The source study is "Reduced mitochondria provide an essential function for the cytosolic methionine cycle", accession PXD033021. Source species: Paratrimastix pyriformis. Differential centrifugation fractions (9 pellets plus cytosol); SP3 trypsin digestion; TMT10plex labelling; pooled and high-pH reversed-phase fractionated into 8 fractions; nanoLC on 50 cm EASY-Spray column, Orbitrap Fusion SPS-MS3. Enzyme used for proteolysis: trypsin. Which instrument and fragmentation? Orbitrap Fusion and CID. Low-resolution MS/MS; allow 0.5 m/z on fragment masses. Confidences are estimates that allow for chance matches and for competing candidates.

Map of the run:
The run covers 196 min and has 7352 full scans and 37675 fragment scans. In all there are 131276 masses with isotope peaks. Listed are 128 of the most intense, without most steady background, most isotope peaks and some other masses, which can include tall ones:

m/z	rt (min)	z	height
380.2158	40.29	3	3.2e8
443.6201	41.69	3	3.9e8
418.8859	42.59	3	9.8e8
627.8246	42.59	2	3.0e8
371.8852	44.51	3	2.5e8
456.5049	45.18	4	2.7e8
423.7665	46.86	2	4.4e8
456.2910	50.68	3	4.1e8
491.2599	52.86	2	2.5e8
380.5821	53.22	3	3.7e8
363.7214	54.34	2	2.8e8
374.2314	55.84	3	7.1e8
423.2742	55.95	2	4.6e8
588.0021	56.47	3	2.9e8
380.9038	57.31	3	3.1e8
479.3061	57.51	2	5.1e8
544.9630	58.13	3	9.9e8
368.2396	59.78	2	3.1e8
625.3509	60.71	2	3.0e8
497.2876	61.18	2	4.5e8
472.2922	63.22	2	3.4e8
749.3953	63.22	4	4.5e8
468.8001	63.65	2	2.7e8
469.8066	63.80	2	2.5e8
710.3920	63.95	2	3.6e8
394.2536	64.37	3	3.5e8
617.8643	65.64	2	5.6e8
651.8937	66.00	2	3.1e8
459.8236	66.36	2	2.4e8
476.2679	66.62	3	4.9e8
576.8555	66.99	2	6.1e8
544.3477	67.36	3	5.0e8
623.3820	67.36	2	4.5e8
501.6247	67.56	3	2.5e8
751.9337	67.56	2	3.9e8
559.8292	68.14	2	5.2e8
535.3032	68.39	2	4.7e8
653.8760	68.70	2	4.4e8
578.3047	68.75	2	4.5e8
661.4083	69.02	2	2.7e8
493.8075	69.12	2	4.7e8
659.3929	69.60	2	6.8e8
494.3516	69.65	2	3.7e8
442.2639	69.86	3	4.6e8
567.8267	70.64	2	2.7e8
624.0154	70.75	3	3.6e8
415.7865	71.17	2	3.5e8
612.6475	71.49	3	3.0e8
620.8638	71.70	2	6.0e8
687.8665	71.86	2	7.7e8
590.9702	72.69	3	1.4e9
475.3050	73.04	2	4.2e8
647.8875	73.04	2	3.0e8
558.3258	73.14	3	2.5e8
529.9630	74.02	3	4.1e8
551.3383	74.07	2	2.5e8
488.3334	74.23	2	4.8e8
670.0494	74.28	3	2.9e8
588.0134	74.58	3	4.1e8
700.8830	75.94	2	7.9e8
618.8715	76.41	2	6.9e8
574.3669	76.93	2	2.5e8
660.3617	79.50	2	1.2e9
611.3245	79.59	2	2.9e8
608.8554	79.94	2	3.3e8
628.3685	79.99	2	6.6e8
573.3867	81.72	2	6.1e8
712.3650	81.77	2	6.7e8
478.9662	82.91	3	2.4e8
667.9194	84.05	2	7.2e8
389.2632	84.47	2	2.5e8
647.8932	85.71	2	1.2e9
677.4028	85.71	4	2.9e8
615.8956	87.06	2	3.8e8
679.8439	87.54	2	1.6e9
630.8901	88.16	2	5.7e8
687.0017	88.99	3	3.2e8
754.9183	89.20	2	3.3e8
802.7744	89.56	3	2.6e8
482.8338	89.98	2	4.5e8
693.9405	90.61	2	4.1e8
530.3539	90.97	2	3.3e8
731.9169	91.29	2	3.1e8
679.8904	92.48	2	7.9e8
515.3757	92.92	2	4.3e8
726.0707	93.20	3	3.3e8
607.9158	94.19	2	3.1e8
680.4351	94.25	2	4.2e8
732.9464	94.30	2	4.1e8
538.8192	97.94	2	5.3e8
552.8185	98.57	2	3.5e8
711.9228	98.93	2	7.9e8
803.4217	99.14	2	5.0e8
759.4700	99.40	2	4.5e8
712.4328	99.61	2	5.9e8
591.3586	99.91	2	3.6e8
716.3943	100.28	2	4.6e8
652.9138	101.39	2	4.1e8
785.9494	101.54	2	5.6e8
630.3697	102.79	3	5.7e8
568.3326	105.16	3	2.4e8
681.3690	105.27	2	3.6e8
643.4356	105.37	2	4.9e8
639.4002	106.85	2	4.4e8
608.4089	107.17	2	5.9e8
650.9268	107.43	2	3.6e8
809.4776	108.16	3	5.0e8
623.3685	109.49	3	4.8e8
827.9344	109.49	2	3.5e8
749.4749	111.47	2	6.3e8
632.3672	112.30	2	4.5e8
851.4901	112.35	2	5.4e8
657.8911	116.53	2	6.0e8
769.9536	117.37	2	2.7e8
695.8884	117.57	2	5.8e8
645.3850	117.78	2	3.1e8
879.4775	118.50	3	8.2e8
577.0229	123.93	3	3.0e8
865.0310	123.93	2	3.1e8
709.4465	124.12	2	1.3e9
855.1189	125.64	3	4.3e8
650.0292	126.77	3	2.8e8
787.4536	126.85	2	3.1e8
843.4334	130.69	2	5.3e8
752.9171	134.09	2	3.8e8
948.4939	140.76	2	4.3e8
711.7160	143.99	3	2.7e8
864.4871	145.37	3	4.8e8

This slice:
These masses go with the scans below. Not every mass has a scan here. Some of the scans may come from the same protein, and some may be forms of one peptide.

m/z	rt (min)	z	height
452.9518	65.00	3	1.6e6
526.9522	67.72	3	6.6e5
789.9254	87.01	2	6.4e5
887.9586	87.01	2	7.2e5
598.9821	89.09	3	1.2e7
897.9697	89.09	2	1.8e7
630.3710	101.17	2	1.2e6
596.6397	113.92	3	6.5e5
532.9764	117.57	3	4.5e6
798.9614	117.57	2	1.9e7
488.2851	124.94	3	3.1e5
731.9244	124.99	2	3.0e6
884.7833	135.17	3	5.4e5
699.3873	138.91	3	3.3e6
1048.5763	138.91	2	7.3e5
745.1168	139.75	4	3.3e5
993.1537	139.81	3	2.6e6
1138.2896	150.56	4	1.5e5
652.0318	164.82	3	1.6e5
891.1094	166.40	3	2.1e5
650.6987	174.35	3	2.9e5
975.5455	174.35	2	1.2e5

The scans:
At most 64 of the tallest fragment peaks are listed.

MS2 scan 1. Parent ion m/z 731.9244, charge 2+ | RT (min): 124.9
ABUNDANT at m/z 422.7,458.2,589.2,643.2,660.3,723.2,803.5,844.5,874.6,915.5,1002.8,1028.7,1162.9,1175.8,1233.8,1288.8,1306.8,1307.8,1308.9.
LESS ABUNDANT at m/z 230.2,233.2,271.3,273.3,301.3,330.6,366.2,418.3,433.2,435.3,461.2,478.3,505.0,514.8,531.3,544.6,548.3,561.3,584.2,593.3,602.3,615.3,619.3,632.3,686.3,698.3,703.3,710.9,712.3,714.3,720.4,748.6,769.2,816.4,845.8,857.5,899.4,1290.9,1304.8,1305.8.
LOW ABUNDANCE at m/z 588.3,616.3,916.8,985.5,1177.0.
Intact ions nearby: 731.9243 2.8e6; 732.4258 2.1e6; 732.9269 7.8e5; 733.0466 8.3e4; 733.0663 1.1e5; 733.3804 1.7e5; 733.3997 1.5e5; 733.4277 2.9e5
Assignments: y3 +FLR at 435.3, y4 +I at 548.3, y5 +A at 619.3, y7 +AL at 803.5, y8 +A at 874.6, y9 +Q at 1002.8, y10 +C[Carbamidomethyl] at 1162.9, b1 +[TMT6plex]-A at 301.3, b2 +C[Carbamidomethyl] at 461.2, b3 +Q at 589.2, b4 +A at 660.3, b6 +AL at 844.5, b7 +A at 915.5, b8 +I at 1028.7, b9 +F at 1175.8, b10 +L at 1288.8, y2-NH3 at 271.3, y3-NH3 at 418.3, y4-NH3 at 531.3, y5-NH3 at 602.3, y8-NH3 at 857.5, y9-NH3 at 985.5, b4-NH3 at 643.2, b5-NH3 at 714.3, a1 at 273.3, a2 at 433.2, a3 at 561.3, a4 at 632.3, p-H2O(2+) at 723.2
Potential peptides:
1. [TMT6plex]-AC[Carbamidomethyl]QAALAIFLR, very high
Protein: Mast cell surface antigen-1 (PAPYR_2747, A0ABQ8UVW8)

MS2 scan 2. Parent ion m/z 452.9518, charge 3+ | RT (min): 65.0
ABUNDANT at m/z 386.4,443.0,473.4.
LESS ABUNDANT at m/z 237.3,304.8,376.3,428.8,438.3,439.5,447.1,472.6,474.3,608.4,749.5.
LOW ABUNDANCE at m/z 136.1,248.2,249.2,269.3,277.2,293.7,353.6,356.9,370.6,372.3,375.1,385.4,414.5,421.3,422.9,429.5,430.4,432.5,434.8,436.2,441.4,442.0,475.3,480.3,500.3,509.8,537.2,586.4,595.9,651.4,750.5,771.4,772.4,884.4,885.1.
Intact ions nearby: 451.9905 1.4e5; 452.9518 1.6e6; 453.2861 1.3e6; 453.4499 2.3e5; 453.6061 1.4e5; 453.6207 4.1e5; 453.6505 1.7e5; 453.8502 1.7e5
Assignments: y1 +K[TMT6plex] at 376.3, y2 +P at 473.4, y2(2+) at 237.3, y3 +L at 586.4, y3(2+) at 293.7, b5 at 771.4, b5(2+) at 386.4, b6 +L at 884.4, b6(2+) at 443.0, a2 at 438.3, p-H2O(3+) at 447.1, y2 iso1 at 474.3, b5 iso1 at 772.4
Potential peptides:
1. [TMT6plex]-VHFGTLPK[TMT6plex], low
Protein: Uncharacterized protein (PAPYR_8401, A0ABQ8UF98), if the peptide is right

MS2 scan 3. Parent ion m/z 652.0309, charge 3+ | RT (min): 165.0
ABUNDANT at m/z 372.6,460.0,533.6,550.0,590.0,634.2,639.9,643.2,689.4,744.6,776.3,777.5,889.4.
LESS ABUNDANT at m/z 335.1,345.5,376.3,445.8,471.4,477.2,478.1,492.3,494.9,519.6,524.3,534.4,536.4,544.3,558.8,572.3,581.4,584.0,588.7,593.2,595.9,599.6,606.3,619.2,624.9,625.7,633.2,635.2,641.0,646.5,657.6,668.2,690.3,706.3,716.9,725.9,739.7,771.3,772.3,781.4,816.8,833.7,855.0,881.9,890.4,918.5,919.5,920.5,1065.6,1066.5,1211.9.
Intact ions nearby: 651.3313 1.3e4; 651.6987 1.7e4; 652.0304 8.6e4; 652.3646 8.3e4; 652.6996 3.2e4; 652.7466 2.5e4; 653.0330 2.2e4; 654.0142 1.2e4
Assignments: y5 at 689.4, y6 +S at 776.3, y7 +I at 889.4, b4 at 544.3, b6 +LN at 771.3, b7 +F at 918.5, b7(2+) at 460.0, b8 +F at 1065.6, b8(2+) at 533.6, b9(2+) +I at 590.0, b10(2+) +S at 633.2, b13(2+) +PW[Trp->Kynurenin]L at 833.7, b8-H2O(2+) at 524.3, y5 iso1 at 690.3, b6 iso1 at 772.3, b8 iso1 at 1066.5
Potential peptides:
1. [TMT6plex]-AGSVLNFFISPW[Trp->Kynurenin]LNR, high
Protein: Lysosomal dipeptide transporter MFSD1 (PAPYR_8479, A0ABQ8UDY7)

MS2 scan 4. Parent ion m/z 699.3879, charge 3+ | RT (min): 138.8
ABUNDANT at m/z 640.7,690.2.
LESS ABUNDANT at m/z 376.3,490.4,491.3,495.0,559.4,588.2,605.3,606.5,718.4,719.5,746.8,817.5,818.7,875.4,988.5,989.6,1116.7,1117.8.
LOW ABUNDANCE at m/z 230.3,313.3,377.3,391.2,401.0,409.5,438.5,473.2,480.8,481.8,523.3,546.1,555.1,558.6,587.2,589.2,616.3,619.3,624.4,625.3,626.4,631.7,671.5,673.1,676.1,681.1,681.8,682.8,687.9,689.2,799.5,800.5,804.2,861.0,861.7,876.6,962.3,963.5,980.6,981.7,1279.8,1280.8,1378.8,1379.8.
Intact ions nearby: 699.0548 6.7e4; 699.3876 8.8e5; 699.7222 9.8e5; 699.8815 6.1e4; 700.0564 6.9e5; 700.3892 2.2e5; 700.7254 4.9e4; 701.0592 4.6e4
Assignments: y1 +K[TMT6plex] at 376.3, y2 +N at 490.4, y3 +D at 605.3, y4 +I at 718.4, y5 +V at 817.5, y6 +Y at 980.6, y7(2+) +Q at 555.1, b7 at 875.4, b8 +I at 988.5, b8(2+) at 495.0, b9 +Q at 1116.7, b10 +Y at 1279.8, b10(2+) at 640.7, b11 +V at 1378.8, b11(2+) at 690.2, b12(2+) +I at 746.8, y2-NH3 at 473.2, b11-H2O(2+) at 681.1, b4 or y3-NH3 at 588.2, y1 iso1 at 377.3, y2 iso1 at 491.3, y3 iso1 at 606.5, y4 iso1 at 719.5, b7 iso1 at 876.6, b10 iso1 at 1280.8, b11 iso1 at 1379.8
Potential peptides:
1. [TMT6plex]-GGLMTEGIQYVIDNK[TMT6plex], very high
Protein: Cysteine proteinase 3 (PAPYR_4422, A0ABQ8UKC4)

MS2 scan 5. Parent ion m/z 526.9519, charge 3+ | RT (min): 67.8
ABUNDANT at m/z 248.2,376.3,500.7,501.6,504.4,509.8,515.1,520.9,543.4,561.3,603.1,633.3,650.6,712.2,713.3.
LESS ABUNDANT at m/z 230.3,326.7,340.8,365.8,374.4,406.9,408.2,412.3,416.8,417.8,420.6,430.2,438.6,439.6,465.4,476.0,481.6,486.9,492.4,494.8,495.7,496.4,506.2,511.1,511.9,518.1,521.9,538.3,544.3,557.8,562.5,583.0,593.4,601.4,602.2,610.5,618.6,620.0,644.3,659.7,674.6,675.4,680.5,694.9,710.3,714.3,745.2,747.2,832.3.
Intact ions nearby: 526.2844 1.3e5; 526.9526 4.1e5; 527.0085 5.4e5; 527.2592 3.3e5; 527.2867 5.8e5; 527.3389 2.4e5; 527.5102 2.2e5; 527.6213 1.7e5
Assignments: y1 +K[TMT6plex] at 376.3, y2 +Q at 504.4, y3 +G at 561.3, y5(2+) +SW at 417.8, y9(2+) at 618.6, b6 at 832.3, b6(2+) at 416.8, b7(2+) +W at 509.8, b8(2+) +G at 538.3, y3-H2O at 543.4, b7-H2O(2+) at 500.7, y3-H2O iso1 at 544.3, y3 iso1 at 562.5
Potential peptides:
1. [TMT6plex]-NSWGASWGQK[TMT6plex], very high
Protein: Cysteine proteinase 3 (PAPYR_4422, A0ABQ8UKC4)

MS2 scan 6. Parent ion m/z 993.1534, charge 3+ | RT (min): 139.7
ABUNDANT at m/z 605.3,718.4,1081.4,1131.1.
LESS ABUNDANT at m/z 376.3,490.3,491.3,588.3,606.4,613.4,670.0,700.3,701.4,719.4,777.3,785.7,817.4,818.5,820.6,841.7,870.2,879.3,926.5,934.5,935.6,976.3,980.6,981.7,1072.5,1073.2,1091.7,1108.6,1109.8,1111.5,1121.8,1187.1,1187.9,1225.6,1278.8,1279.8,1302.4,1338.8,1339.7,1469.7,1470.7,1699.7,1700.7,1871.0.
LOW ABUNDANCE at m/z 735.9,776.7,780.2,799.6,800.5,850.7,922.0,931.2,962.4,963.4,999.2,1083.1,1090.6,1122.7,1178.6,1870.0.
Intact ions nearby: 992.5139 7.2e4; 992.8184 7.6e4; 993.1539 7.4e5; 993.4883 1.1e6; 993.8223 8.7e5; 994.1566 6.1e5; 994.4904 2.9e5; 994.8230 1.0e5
Against scan 4, the neutral mass is about 881.30 Da heavier. Recurring here: that scan's y1, y2, y3, y4, y5 and y6. Shifted by that mass, divided by the ion's charge: that scan's b8 to 1870.0 (b16 here), b8(2+) to 935.6 (b16(2+) here), b10(2+) to 1081.4 (b18(2+) here), b12(2+) to 1187.1 (b20(2+) here).
Assignments: y1 +K[TMT6plex] at 376.3, y2 +N at 490.3, y3 +D at 605.3, y4 +I at 718.4, y5 +V at 817.4, y6 +Y at 980.6, y7 +Q at 1108.6, y9 +GI at 1278.8, y12(2+) +MTE at 820.6, y15(2+) +GGL at 934.5, b8 at 1111.5, b10 +GG at 1225.6, b10(2+) at 613.4, b11 +L at 1338.8, b11(2+) at 670.0, b12 +M at 1469.7, b14 +TE at 1699.7, b14(2+) at 850.7, b15(2+) +G at 879.3, b16 +I at 1870.0, b16(2+) at 935.6, b18(2+) +QY at 1081.4, b20(2+) +VI at 1187.1, y3-NH3 at 588.3, y4-NH3 at 701.4, y5-NH3 at 800.5, y7-NH3 at 1091.7, b14-H2O(2+) at 841.7, b15-H2O(2+) at 870.2, b16-H2O(2+) at 926.5, y2 iso1 at 491.3, y3 iso1 at 606.4, y4 iso1 at 719.4, y5 iso1 at 818.5, y7 iso1 at 1109.8, y9 iso1 at 1279.8, b11 iso1 at 1339.7, b12 iso1 at 1470.7, b14 iso1 at 1700.7
Potential peptides:
1. [TMT6plex]-SYGNEGC[Carbamidomethyl]NGGLMTEGIQYVIDNK[TMT6plex], very high
Protein: Cysteine proteinase 3 (PAPYR_4422, A0ABQ8UKC4)

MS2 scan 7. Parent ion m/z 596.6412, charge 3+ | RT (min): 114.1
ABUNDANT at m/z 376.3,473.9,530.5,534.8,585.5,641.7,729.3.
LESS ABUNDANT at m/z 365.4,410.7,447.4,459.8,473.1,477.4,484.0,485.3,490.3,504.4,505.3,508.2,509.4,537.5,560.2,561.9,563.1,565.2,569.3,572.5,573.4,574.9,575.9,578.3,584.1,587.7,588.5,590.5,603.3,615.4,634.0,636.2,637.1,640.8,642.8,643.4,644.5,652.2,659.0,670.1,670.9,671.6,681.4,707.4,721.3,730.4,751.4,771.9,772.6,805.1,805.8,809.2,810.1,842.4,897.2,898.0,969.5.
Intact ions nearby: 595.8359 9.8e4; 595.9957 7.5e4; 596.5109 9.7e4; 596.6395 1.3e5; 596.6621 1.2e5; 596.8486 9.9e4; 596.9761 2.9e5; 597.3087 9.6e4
Assignments: y6 at 729.3, y7 +L at 842.4, y11(2+) at 640.8, b2 +[TMT6plex]-YD at 508.2, b5 +IGM at 809.2, b6(2+) +H at 473.9, b7(2+) +L at 530.5, b10(2+) +PWA at 707.4, b11(2+) +E at 771.9, b3-H2O at 603.3, y8(2+) or b2-H2O at 490.3, b2 iso1 at 509.4, y6 iso1 at 730.4
Potential peptides:
1. [TMT6plex]-YDIGMHLPWAEAR, high
Protein: FF domain-containing protein (PAPYR_6198, A0ABQ8UIQ2)

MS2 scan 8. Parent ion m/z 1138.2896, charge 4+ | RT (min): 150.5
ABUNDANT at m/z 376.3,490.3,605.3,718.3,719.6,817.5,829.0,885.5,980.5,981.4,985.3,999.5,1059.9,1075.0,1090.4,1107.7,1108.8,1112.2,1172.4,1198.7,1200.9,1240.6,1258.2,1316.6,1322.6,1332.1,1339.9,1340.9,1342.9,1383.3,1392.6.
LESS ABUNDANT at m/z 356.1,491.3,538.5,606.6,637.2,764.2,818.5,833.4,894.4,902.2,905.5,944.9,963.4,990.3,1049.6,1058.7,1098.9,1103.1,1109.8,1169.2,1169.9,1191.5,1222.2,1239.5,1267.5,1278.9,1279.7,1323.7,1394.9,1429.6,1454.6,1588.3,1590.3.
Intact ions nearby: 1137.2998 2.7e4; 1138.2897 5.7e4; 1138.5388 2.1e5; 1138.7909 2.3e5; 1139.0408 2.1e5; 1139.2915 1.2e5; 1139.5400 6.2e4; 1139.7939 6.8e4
Compared with scan 6, this peptide measures about 1572.69 Da heavier. Recurring here: that scan's y1, y2, y3, y4, y5, y6, y7 and y9.
Assignments: y1 +K[TMT6plex] at 376.3, y2 +N at 490.3, y3 +D at 605.3, y4 +I at 718.3, y5 +V at 817.5, y6 +Y at 980.5, y7 +Q at 1108.8, y9 +GI at 1278.9, y18(2+) at 1107.7, y19(2+) +E at 1172.4, b3 +NQL at 356.1, b9 at 999.5, b11 +QL at 1240.6, b13 +VD at 1454.6, b21(2+) at 1169.2, y5 iso1 at 818.5, y7 iso1 at 1109.8, y9 iso1 at 1279.7
Potential peptides:
1. NQLVSLSEQQLVDC[Carbamidomethyl]ATSYGNEGC[Carbamidomethyl]NGGLM[Oxidation]TEGIQYVIDNK[TMT6plex], high
Protein: Cysteine proteinase 3 (PAPYR_4422, A0ABQ8UKC4)

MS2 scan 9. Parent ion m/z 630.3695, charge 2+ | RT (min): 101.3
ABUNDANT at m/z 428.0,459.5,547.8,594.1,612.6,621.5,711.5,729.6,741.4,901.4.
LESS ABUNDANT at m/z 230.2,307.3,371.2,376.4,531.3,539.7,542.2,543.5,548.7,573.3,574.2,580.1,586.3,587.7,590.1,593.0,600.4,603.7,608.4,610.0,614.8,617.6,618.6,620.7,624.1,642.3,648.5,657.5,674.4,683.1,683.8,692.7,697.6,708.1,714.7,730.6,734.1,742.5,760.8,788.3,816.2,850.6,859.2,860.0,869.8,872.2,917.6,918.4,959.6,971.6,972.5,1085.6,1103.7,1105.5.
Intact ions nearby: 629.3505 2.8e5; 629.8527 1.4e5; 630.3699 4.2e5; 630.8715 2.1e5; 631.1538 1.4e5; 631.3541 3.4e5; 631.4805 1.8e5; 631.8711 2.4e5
Assignments: y5 at 543.5, y6 +W at 729.6, y8 +TE at 959.6, b3 +[TMT6plex]-ATE at 531.3, b5 +WA at 788.3, b6 +L at 901.4, b8 +IA at 1085.6, p-H2O(2+) at 621.5, y6 iso1 at 730.6
Potential peptides:
1. [TMT6plex]-ATEWALIAR, high
Protein: Mast cell surface antigen-1 (PAPYR_2747, A0ABQ8UVW8)

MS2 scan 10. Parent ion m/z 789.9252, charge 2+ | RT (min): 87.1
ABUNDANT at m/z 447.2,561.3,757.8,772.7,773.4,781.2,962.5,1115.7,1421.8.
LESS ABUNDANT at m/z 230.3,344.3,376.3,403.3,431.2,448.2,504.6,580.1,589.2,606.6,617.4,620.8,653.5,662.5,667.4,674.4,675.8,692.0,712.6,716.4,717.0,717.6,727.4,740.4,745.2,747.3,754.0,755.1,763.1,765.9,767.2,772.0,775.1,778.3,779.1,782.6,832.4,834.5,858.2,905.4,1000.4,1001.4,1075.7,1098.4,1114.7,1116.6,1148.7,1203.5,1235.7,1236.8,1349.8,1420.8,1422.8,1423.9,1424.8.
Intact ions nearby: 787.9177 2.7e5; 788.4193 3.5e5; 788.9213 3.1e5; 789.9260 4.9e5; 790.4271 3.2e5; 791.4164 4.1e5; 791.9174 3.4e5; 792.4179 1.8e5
Same neutral mass as scan 5, in a different charge state, but 19 min later. Recurring here: scan 5's b6, y1 and y3.
Assignments: y1 +K[TMT6plex] at 376.3, y3 +GQ at 561.3, y4 +W at 747.3, y5 +S at 834.5, y6 +A at 905.4, y7 +G at 962.5, y8 +W at 1148.7, y9 +S at 1235.7, b1 +[TMT6plex]-N at 344.3, b2 +S at 431.2, b3 +W at 617.4, b4 +G at 674.4, b5 +A at 745.2, b6 +S at 832.4, b8 +WG at 1075.7, b9 +Q at 1203.5, b5-H2O at 727.4, b7-H2O at 1000.4, a2 at 403.3, a3 at 589.2, p-H2O(2+) at 781.2, y9 iso1 at 1236.8
Potential peptides:
1. [TMT6plex]-NSWGASWGQK[TMT6plex], very high
Protein: Cysteine proteinase 3 (PAPYR_4422, A0ABQ8UKC4)

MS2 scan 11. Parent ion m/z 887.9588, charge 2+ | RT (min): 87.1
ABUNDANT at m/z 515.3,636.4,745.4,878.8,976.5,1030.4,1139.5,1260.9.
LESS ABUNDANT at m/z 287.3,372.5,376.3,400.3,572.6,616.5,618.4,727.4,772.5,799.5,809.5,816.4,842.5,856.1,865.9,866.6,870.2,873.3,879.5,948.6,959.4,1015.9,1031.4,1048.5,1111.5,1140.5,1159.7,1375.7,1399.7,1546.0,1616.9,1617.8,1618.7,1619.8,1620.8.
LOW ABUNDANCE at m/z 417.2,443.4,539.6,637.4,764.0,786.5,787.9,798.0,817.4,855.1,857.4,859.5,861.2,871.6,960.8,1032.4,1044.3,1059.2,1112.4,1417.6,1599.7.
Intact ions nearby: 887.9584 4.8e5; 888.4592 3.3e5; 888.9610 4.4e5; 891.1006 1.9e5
Assignments: y1 +K[TMT6plex] at 376.3, y3 +PY at 636.4, y4 +Y at 799.5, y5 +C[Carbamidomethyl] at 959.4, y6 +A at 1030.4, y7 +E at 1159.7, y8 +T at 1260.9, y9 +D at 1375.7, b1 +[TMT6plex]-G at 287.3, b2 +I at 400.3, b3 +D at 515.3, b4 +T at 616.5, b5 +E at 745.4, b6 +A at 816.4, b7 +C[Carbamidomethyl] at 976.5, b8 +Y at 1139.5, b10 +PY at 1399.7, y3-H2O at 618.4, b5-H2O at 727.4, a7 at 948.6, a8 at 1111.5, p-H2O(2+) at 878.8, y3 iso1 at 637.4, b6 iso1 at 817.4, y6 iso1 at 1031.4, b8 iso1 at 1140.5
Potential peptides:
1. [TMT6plex]-GIDTEAC[Carbamidomethyl]YPYK[TMT6plex], very high
Protein: Cysteine proteinase 3 (PAPYR_4422, A0ABQ8UKC4)

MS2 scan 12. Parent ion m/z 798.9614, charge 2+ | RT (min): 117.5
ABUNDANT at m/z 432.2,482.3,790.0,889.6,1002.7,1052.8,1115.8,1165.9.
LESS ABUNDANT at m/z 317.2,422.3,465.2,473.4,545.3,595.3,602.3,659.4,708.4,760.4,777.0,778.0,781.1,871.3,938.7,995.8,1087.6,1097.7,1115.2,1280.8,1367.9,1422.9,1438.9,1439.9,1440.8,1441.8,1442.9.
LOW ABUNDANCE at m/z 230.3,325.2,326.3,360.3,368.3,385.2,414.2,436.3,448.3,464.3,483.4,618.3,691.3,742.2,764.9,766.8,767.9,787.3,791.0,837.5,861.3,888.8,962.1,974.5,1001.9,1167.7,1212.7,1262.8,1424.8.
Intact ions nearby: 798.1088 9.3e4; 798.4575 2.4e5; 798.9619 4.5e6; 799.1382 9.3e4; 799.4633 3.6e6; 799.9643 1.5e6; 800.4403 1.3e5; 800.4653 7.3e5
Assignments: y3 +PLR at 385.2, y4 +P at 482.3, y5 +L at 595.3, y6 +L at 708.4, y7 +E at 837.5, y8 +T at 938.7, y9 +G at 995.8, y10 +G at 1052.8, y11 +L at 1165.9, y12 +D at 1280.8, b1 +[TMT6plex]-S at 317.2, b2 +D at 432.2, b3 +L at 545.3, b4 +G at 602.3, b5 +G at 659.4, b6 +T at 760.4, b7 +E at 889.6, b8 +L at 1002.7, b9 +L at 1115.8, b10 +P at 1212.7, b12 +PL at 1422.9, y3-NH3 at 368.3, y4-H2O at 464.3, y4-NH3 at 465.2, y12-H2O at 1262.8, b2-H2O at 414.2, b7-H2O at 871.3, b9-H2O at 1097.7, a9 at 1087.6, p-H2O(2+) at 790.0, y4 iso1 at 483.4
Potential peptides:
1. [TMT6plex]-SDLGGTELLPPLR, very high
Protein: Mast cell surface antigen-1 (PAPYR_2747, A0ABQ8UVW8)

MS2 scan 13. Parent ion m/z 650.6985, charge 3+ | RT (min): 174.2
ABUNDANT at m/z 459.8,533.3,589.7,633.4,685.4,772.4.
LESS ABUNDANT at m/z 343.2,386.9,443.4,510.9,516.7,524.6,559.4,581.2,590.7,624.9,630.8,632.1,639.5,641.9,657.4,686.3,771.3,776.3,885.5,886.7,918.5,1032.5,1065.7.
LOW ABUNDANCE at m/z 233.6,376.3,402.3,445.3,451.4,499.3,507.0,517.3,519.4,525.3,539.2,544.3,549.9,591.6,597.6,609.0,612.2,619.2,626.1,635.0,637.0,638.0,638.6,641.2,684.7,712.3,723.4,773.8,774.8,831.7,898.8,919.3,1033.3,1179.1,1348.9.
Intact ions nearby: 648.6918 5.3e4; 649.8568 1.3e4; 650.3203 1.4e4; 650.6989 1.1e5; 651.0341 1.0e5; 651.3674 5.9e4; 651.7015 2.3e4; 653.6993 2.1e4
Relative to scan 3, this peptide measures about 4.00 Da lighter. The peaks in common include that scan's b4, b6, b7, b7(2+), b8, b8(2+), b9(2+) and b10(2+). Shifted by that mass: scan 3's y5 to 685.4, y6 to 772.4, y7 to 885.5.
Assignments: y3 +LNR at 402.3, y5 +PW at 685.4, y5(2+) at 343.2, y6 +S at 772.4, y6(2+) at 386.9, y7 +I at 885.5, y7(2+) at 443.4, y8 +F at 1032.5, y8(2+) at 516.7, b3 +[TMT6plex]-AGS at 445.3, b4 +V at 544.3, b5 +L at 657.4, b6 +N at 771.3, b7 +F at 918.5, b7(2+) at 459.8, b8 +F at 1065.7, b8(2+) at 533.3, b9(2+) +I at 589.7, b10(2+) +S at 633.4, y5 iso1 at 686.3
Potential peptides:
1. [TMT6plex]-AGSVLNFFISPWLNR, very high
Protein: Lysosomal dipeptide transporter MFSD1 (PAPYR_8479, A0ABQ8UDY7)

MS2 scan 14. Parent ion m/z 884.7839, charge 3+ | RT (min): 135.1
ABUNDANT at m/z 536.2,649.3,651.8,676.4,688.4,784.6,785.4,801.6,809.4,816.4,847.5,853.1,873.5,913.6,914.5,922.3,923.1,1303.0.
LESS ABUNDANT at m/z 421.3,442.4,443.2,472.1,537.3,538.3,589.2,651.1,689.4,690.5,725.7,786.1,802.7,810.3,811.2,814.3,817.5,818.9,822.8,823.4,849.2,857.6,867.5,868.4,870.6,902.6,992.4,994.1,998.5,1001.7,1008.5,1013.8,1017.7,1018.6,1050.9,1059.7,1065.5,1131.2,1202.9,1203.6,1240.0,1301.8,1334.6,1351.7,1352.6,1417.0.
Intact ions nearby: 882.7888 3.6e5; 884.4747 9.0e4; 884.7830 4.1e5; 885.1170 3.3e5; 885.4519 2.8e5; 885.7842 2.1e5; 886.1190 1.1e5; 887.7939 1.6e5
Assignments: y3 +M[Oxidation]VR at 421.3, y4 +D at 536.2, y5 +I at 649.3, y6 +C[Carbamidomethyl] at 809.4, y8 +QA at 1008.5, y11 +DNN at 1351.7, y11(2+) at 676.4, y12(2+) +V at 725.7, b2 +[TMT6plex]-IV at 442.4, b4 +FV at 688.4, b5 +L at 801.6, b6 +T at 902.6, b7 +D at 1017.7, b9 +GQ at 1202.9, b10 +V at 1301.8, b10(2+) at 651.8, b13(2+) +DNN at 823.4, b15(2+) +QA at 922.3, b20(2+) at 1240.0, y11-NH3 at 1334.6, b15-H2O(2+) at 913.6, y4 iso1 at 537.3, b4 iso1 at 689.4, b5 iso1 at 802.7, y6 iso1 at 810.3, b7 iso1 at 1018.6, y11 iso1 at 1352.6
Potential peptides:
1. [TMT6plex]-IVFVLTDGQVDNNQAC[Carbamidomethyl]IDM[Oxidation]VR, very high
Protein: Mast cell surface antigen-1 (PAPYR_2747, A0ABQ8UVW8)

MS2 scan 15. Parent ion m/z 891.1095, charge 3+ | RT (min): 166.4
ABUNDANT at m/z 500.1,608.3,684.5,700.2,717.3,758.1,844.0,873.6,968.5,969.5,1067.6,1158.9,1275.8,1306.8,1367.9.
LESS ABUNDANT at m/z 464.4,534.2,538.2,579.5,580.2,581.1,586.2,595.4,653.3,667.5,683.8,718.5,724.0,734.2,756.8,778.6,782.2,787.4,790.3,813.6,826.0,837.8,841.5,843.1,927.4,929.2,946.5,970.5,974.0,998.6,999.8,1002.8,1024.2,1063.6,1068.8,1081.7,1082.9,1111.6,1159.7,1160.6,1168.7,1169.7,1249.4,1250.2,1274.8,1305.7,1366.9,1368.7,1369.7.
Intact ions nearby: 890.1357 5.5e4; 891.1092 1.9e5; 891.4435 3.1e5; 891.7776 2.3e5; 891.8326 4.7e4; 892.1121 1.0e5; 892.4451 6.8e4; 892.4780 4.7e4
Assignments: y4 at 538.2, y5 +E at 667.5, y6 +D at 782.2, y7 +W at 968.5, y8 +I at 1081.7, y9 +S at 1168.7, y11(2+) +PT at 683.8, y13(2+) +C[Carbamidomethyl]F at 837.8, b4 at 586.2, b5 +M at 717.3, b7 +PL at 927.4, b8 +A at 998.6, b10 +C[Carbamidomethyl]F at 1305.7, b10(2+) at 653.3, b17(2+) at 1067.6, b20(2+) +SLY at 1249.4, y8-H2O at 1063.6, b5 iso1 at 718.5, y9 iso1 at 1169.7
Potential peptides:
1. [TMT6plex]-VAADMPLAC[Carbamidomethyl]FPTSIWDESLYR, very high
Protein: Ras-related GTP-binding protein A (PAPYR_1063, A0ABQ8UUA6)

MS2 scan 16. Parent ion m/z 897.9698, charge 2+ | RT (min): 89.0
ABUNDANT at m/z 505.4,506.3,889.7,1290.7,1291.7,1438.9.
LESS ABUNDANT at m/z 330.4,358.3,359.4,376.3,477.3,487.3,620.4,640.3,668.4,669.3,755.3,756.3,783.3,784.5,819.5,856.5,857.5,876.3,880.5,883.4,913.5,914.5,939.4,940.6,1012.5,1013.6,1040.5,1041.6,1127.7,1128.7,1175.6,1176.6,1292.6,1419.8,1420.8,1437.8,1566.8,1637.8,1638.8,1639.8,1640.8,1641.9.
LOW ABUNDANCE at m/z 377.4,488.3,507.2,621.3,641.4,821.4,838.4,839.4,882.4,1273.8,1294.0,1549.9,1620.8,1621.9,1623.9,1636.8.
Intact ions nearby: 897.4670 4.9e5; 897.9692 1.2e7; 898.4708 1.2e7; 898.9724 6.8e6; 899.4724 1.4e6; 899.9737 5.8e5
Assignments: y1 +K[TMT6plex] at 376.3, y3 +DE at 620.4, y4 +Y at 783.3, y5 +V at 882.4, y6 +G at 939.4, y7 +T at 1040.5, y8 +S at 1127.7, y9 +Y at 1290.7, y10 +F at 1437.8, b1 +[TMT6plex]-Q at 358.3, b3 +FY at 668.4, b4 +S at 755.3, b5 +T at 856.5, b6 +G at 913.5, b7 +V at 1012.5, b8 +Y at 1175.6, y10-NH3 at 1420.8, b2-H2O at 487.3, b5-H2O at 838.4, b5-NH3 at 839.4, a1 at 330.4, a2 at 477.3, a3 at 640.3, y2 or b2 at 505.4, b1 iso1 at 359.4, y1 iso1 at 377.4, y3 iso1 at 621.3, b3 iso1 at 669.3, b4 iso1 at 756.3, b5 iso1 at 857.5
Potential peptides:
1. [TMT6plex]-QFYSTGVYDEK[TMT6plex], very high
Protein: Cysteine proteinase 3 (PAPYR_4422, A0ABQ8UKC4)

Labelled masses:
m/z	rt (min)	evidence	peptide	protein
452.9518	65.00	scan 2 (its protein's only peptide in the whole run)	[TMT6plex]-VHFGTLPK[TMT6plex] (uncertain)	Uncharacterized protein (A0ABQ8UF98), if the peptide is right (rests on one peptide)
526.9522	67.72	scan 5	[TMT6plex]-NSWGASWGQK[TMT6plex]	Cysteine proteinase 3 (A0ABQ8UKC4)
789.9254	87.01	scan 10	[TMT6plex]-NSWGASWGQK[TMT6plex]	Cysteine proteinase 3 (A0ABQ8UKC4)
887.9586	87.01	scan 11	[TMT6plex]-GIDTEAC[Carbamidomethyl]YPYK[TMT6plex]	Cysteine proteinase 3 (A0ABQ8UKC4)
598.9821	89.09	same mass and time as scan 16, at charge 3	[TMT6plex]-QFYSTGVYDEK[TMT6plex]	Cysteine proteinase 3 (A0ABQ8UKC4)
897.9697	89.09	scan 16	[TMT6plex]-QFYSTGVYDEK[TMT6plex]	Cysteine proteinase 3 (A0ABQ8UKC4)
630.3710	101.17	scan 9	[TMT6plex]-ATEWALIAR	Mast cell surface antigen-1 (A0ABQ8UVW8)
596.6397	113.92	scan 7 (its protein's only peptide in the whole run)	[TMT6plex]-YDIGMHLPWAEAR	FF domain-containing protein (A0ABQ8UIQ2) (rests on one peptide)
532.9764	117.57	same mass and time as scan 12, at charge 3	[TMT6plex]-SDLGGTELLPPLR	Mast cell surface antigen-1 (A0ABQ8UVW8)
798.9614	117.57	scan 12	[TMT6plex]-SDLGGTELLPPLR	Mast cell surface antigen-1 (A0ABQ8UVW8)
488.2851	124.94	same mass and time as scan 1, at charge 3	[TMT6plex]-AC[Carbamidomethyl]QAALAIFLR	Mast cell surface antigen-1 (A0ABQ8UVW8)
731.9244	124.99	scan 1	[TMT6plex]-AC[Carbamidomethyl]QAALAIFLR	Mast cell surface antigen-1 (A0ABQ8UVW8)
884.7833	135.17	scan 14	[TMT6plex]-IVFVLTDGQVDNNQAC[Carbamidomethyl]IDM[Oxidation]VR	Mast cell surface antigen-1 (A0ABQ8UVW8)
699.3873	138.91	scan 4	[TMT6plex]-GGLMTEGIQYVIDNK[TMT6plex]	Cysteine proteinase 3 (A0ABQ8UKC4)
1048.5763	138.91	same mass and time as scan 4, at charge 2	[TMT6plex]-GGLMTEGIQYVIDNK[TMT6plex]	Cysteine proteinase 3 (A0ABQ8UKC4)
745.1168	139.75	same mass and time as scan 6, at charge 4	[TMT6plex]-SYGNEGC[Carbamidomethyl]NGGLMTEGIQYVIDNK[TMT6plex]	Cysteine proteinase 3 (A0ABQ8UKC4)
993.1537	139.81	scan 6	[TMT6plex]-SYGNEGC[Carbamidomethyl]NGGLMTEGIQYVIDNK[TMT6plex]	Cysteine proteinase 3 (A0ABQ8UKC4)
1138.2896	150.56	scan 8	NQLVSLSEQQLVDC[Carbamidomethyl]ATSYGNEGC[Carbamidomethyl]NGGLM[Oxidation]TEGIQYVIDNK[TMT6plex]	Cysteine proteinase 3 (A0ABQ8UKC4)
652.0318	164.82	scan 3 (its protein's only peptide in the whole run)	[TMT6plex]-AGSVLNFFISPW[Trp->Kynurenin]LNR	Lysosomal dipeptide transporter MFSD1 (A0ABQ8UDY7) (rests on one peptide)
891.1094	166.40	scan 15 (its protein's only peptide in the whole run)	[TMT6plex]-VAADMPLAC[Carbamidomethyl]FPTSIWDESLYR	Ras-related GTP-binding protein A (A0ABQ8UUA6) (rests on one peptide)
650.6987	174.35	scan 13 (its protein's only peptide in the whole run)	[TMT6plex]-AGSVLNFFISPWLNR	Lysosomal dipeptide transporter MFSD1 (A0ABQ8UDY7) (rests on one peptide)
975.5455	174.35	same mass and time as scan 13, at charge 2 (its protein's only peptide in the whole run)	[TMT6plex]-AGSVLNFFISPWLNR	Lysosomal dipeptide transporter MFSD1 (A0ABQ8UDY7) (rests on one peptide)

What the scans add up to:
- Scans 1, 9, 12 and 14: 4 peptides of Mast cell surface antigen-1 (PAPYR_2747, A0ABQ8UVW8). These scans cover residues 291-301, 346-358, 372-392 and 932-940 of its 966 residues.
- Scans 4, 5, 6, 8, 10, 11 and 16: 6 peptides of Cysteine proteinase 3 (PAPYR_4422, A0ABQ8UKC4). These scans cover residues 149-198, 251-261 and 292-301 of its 326 residues.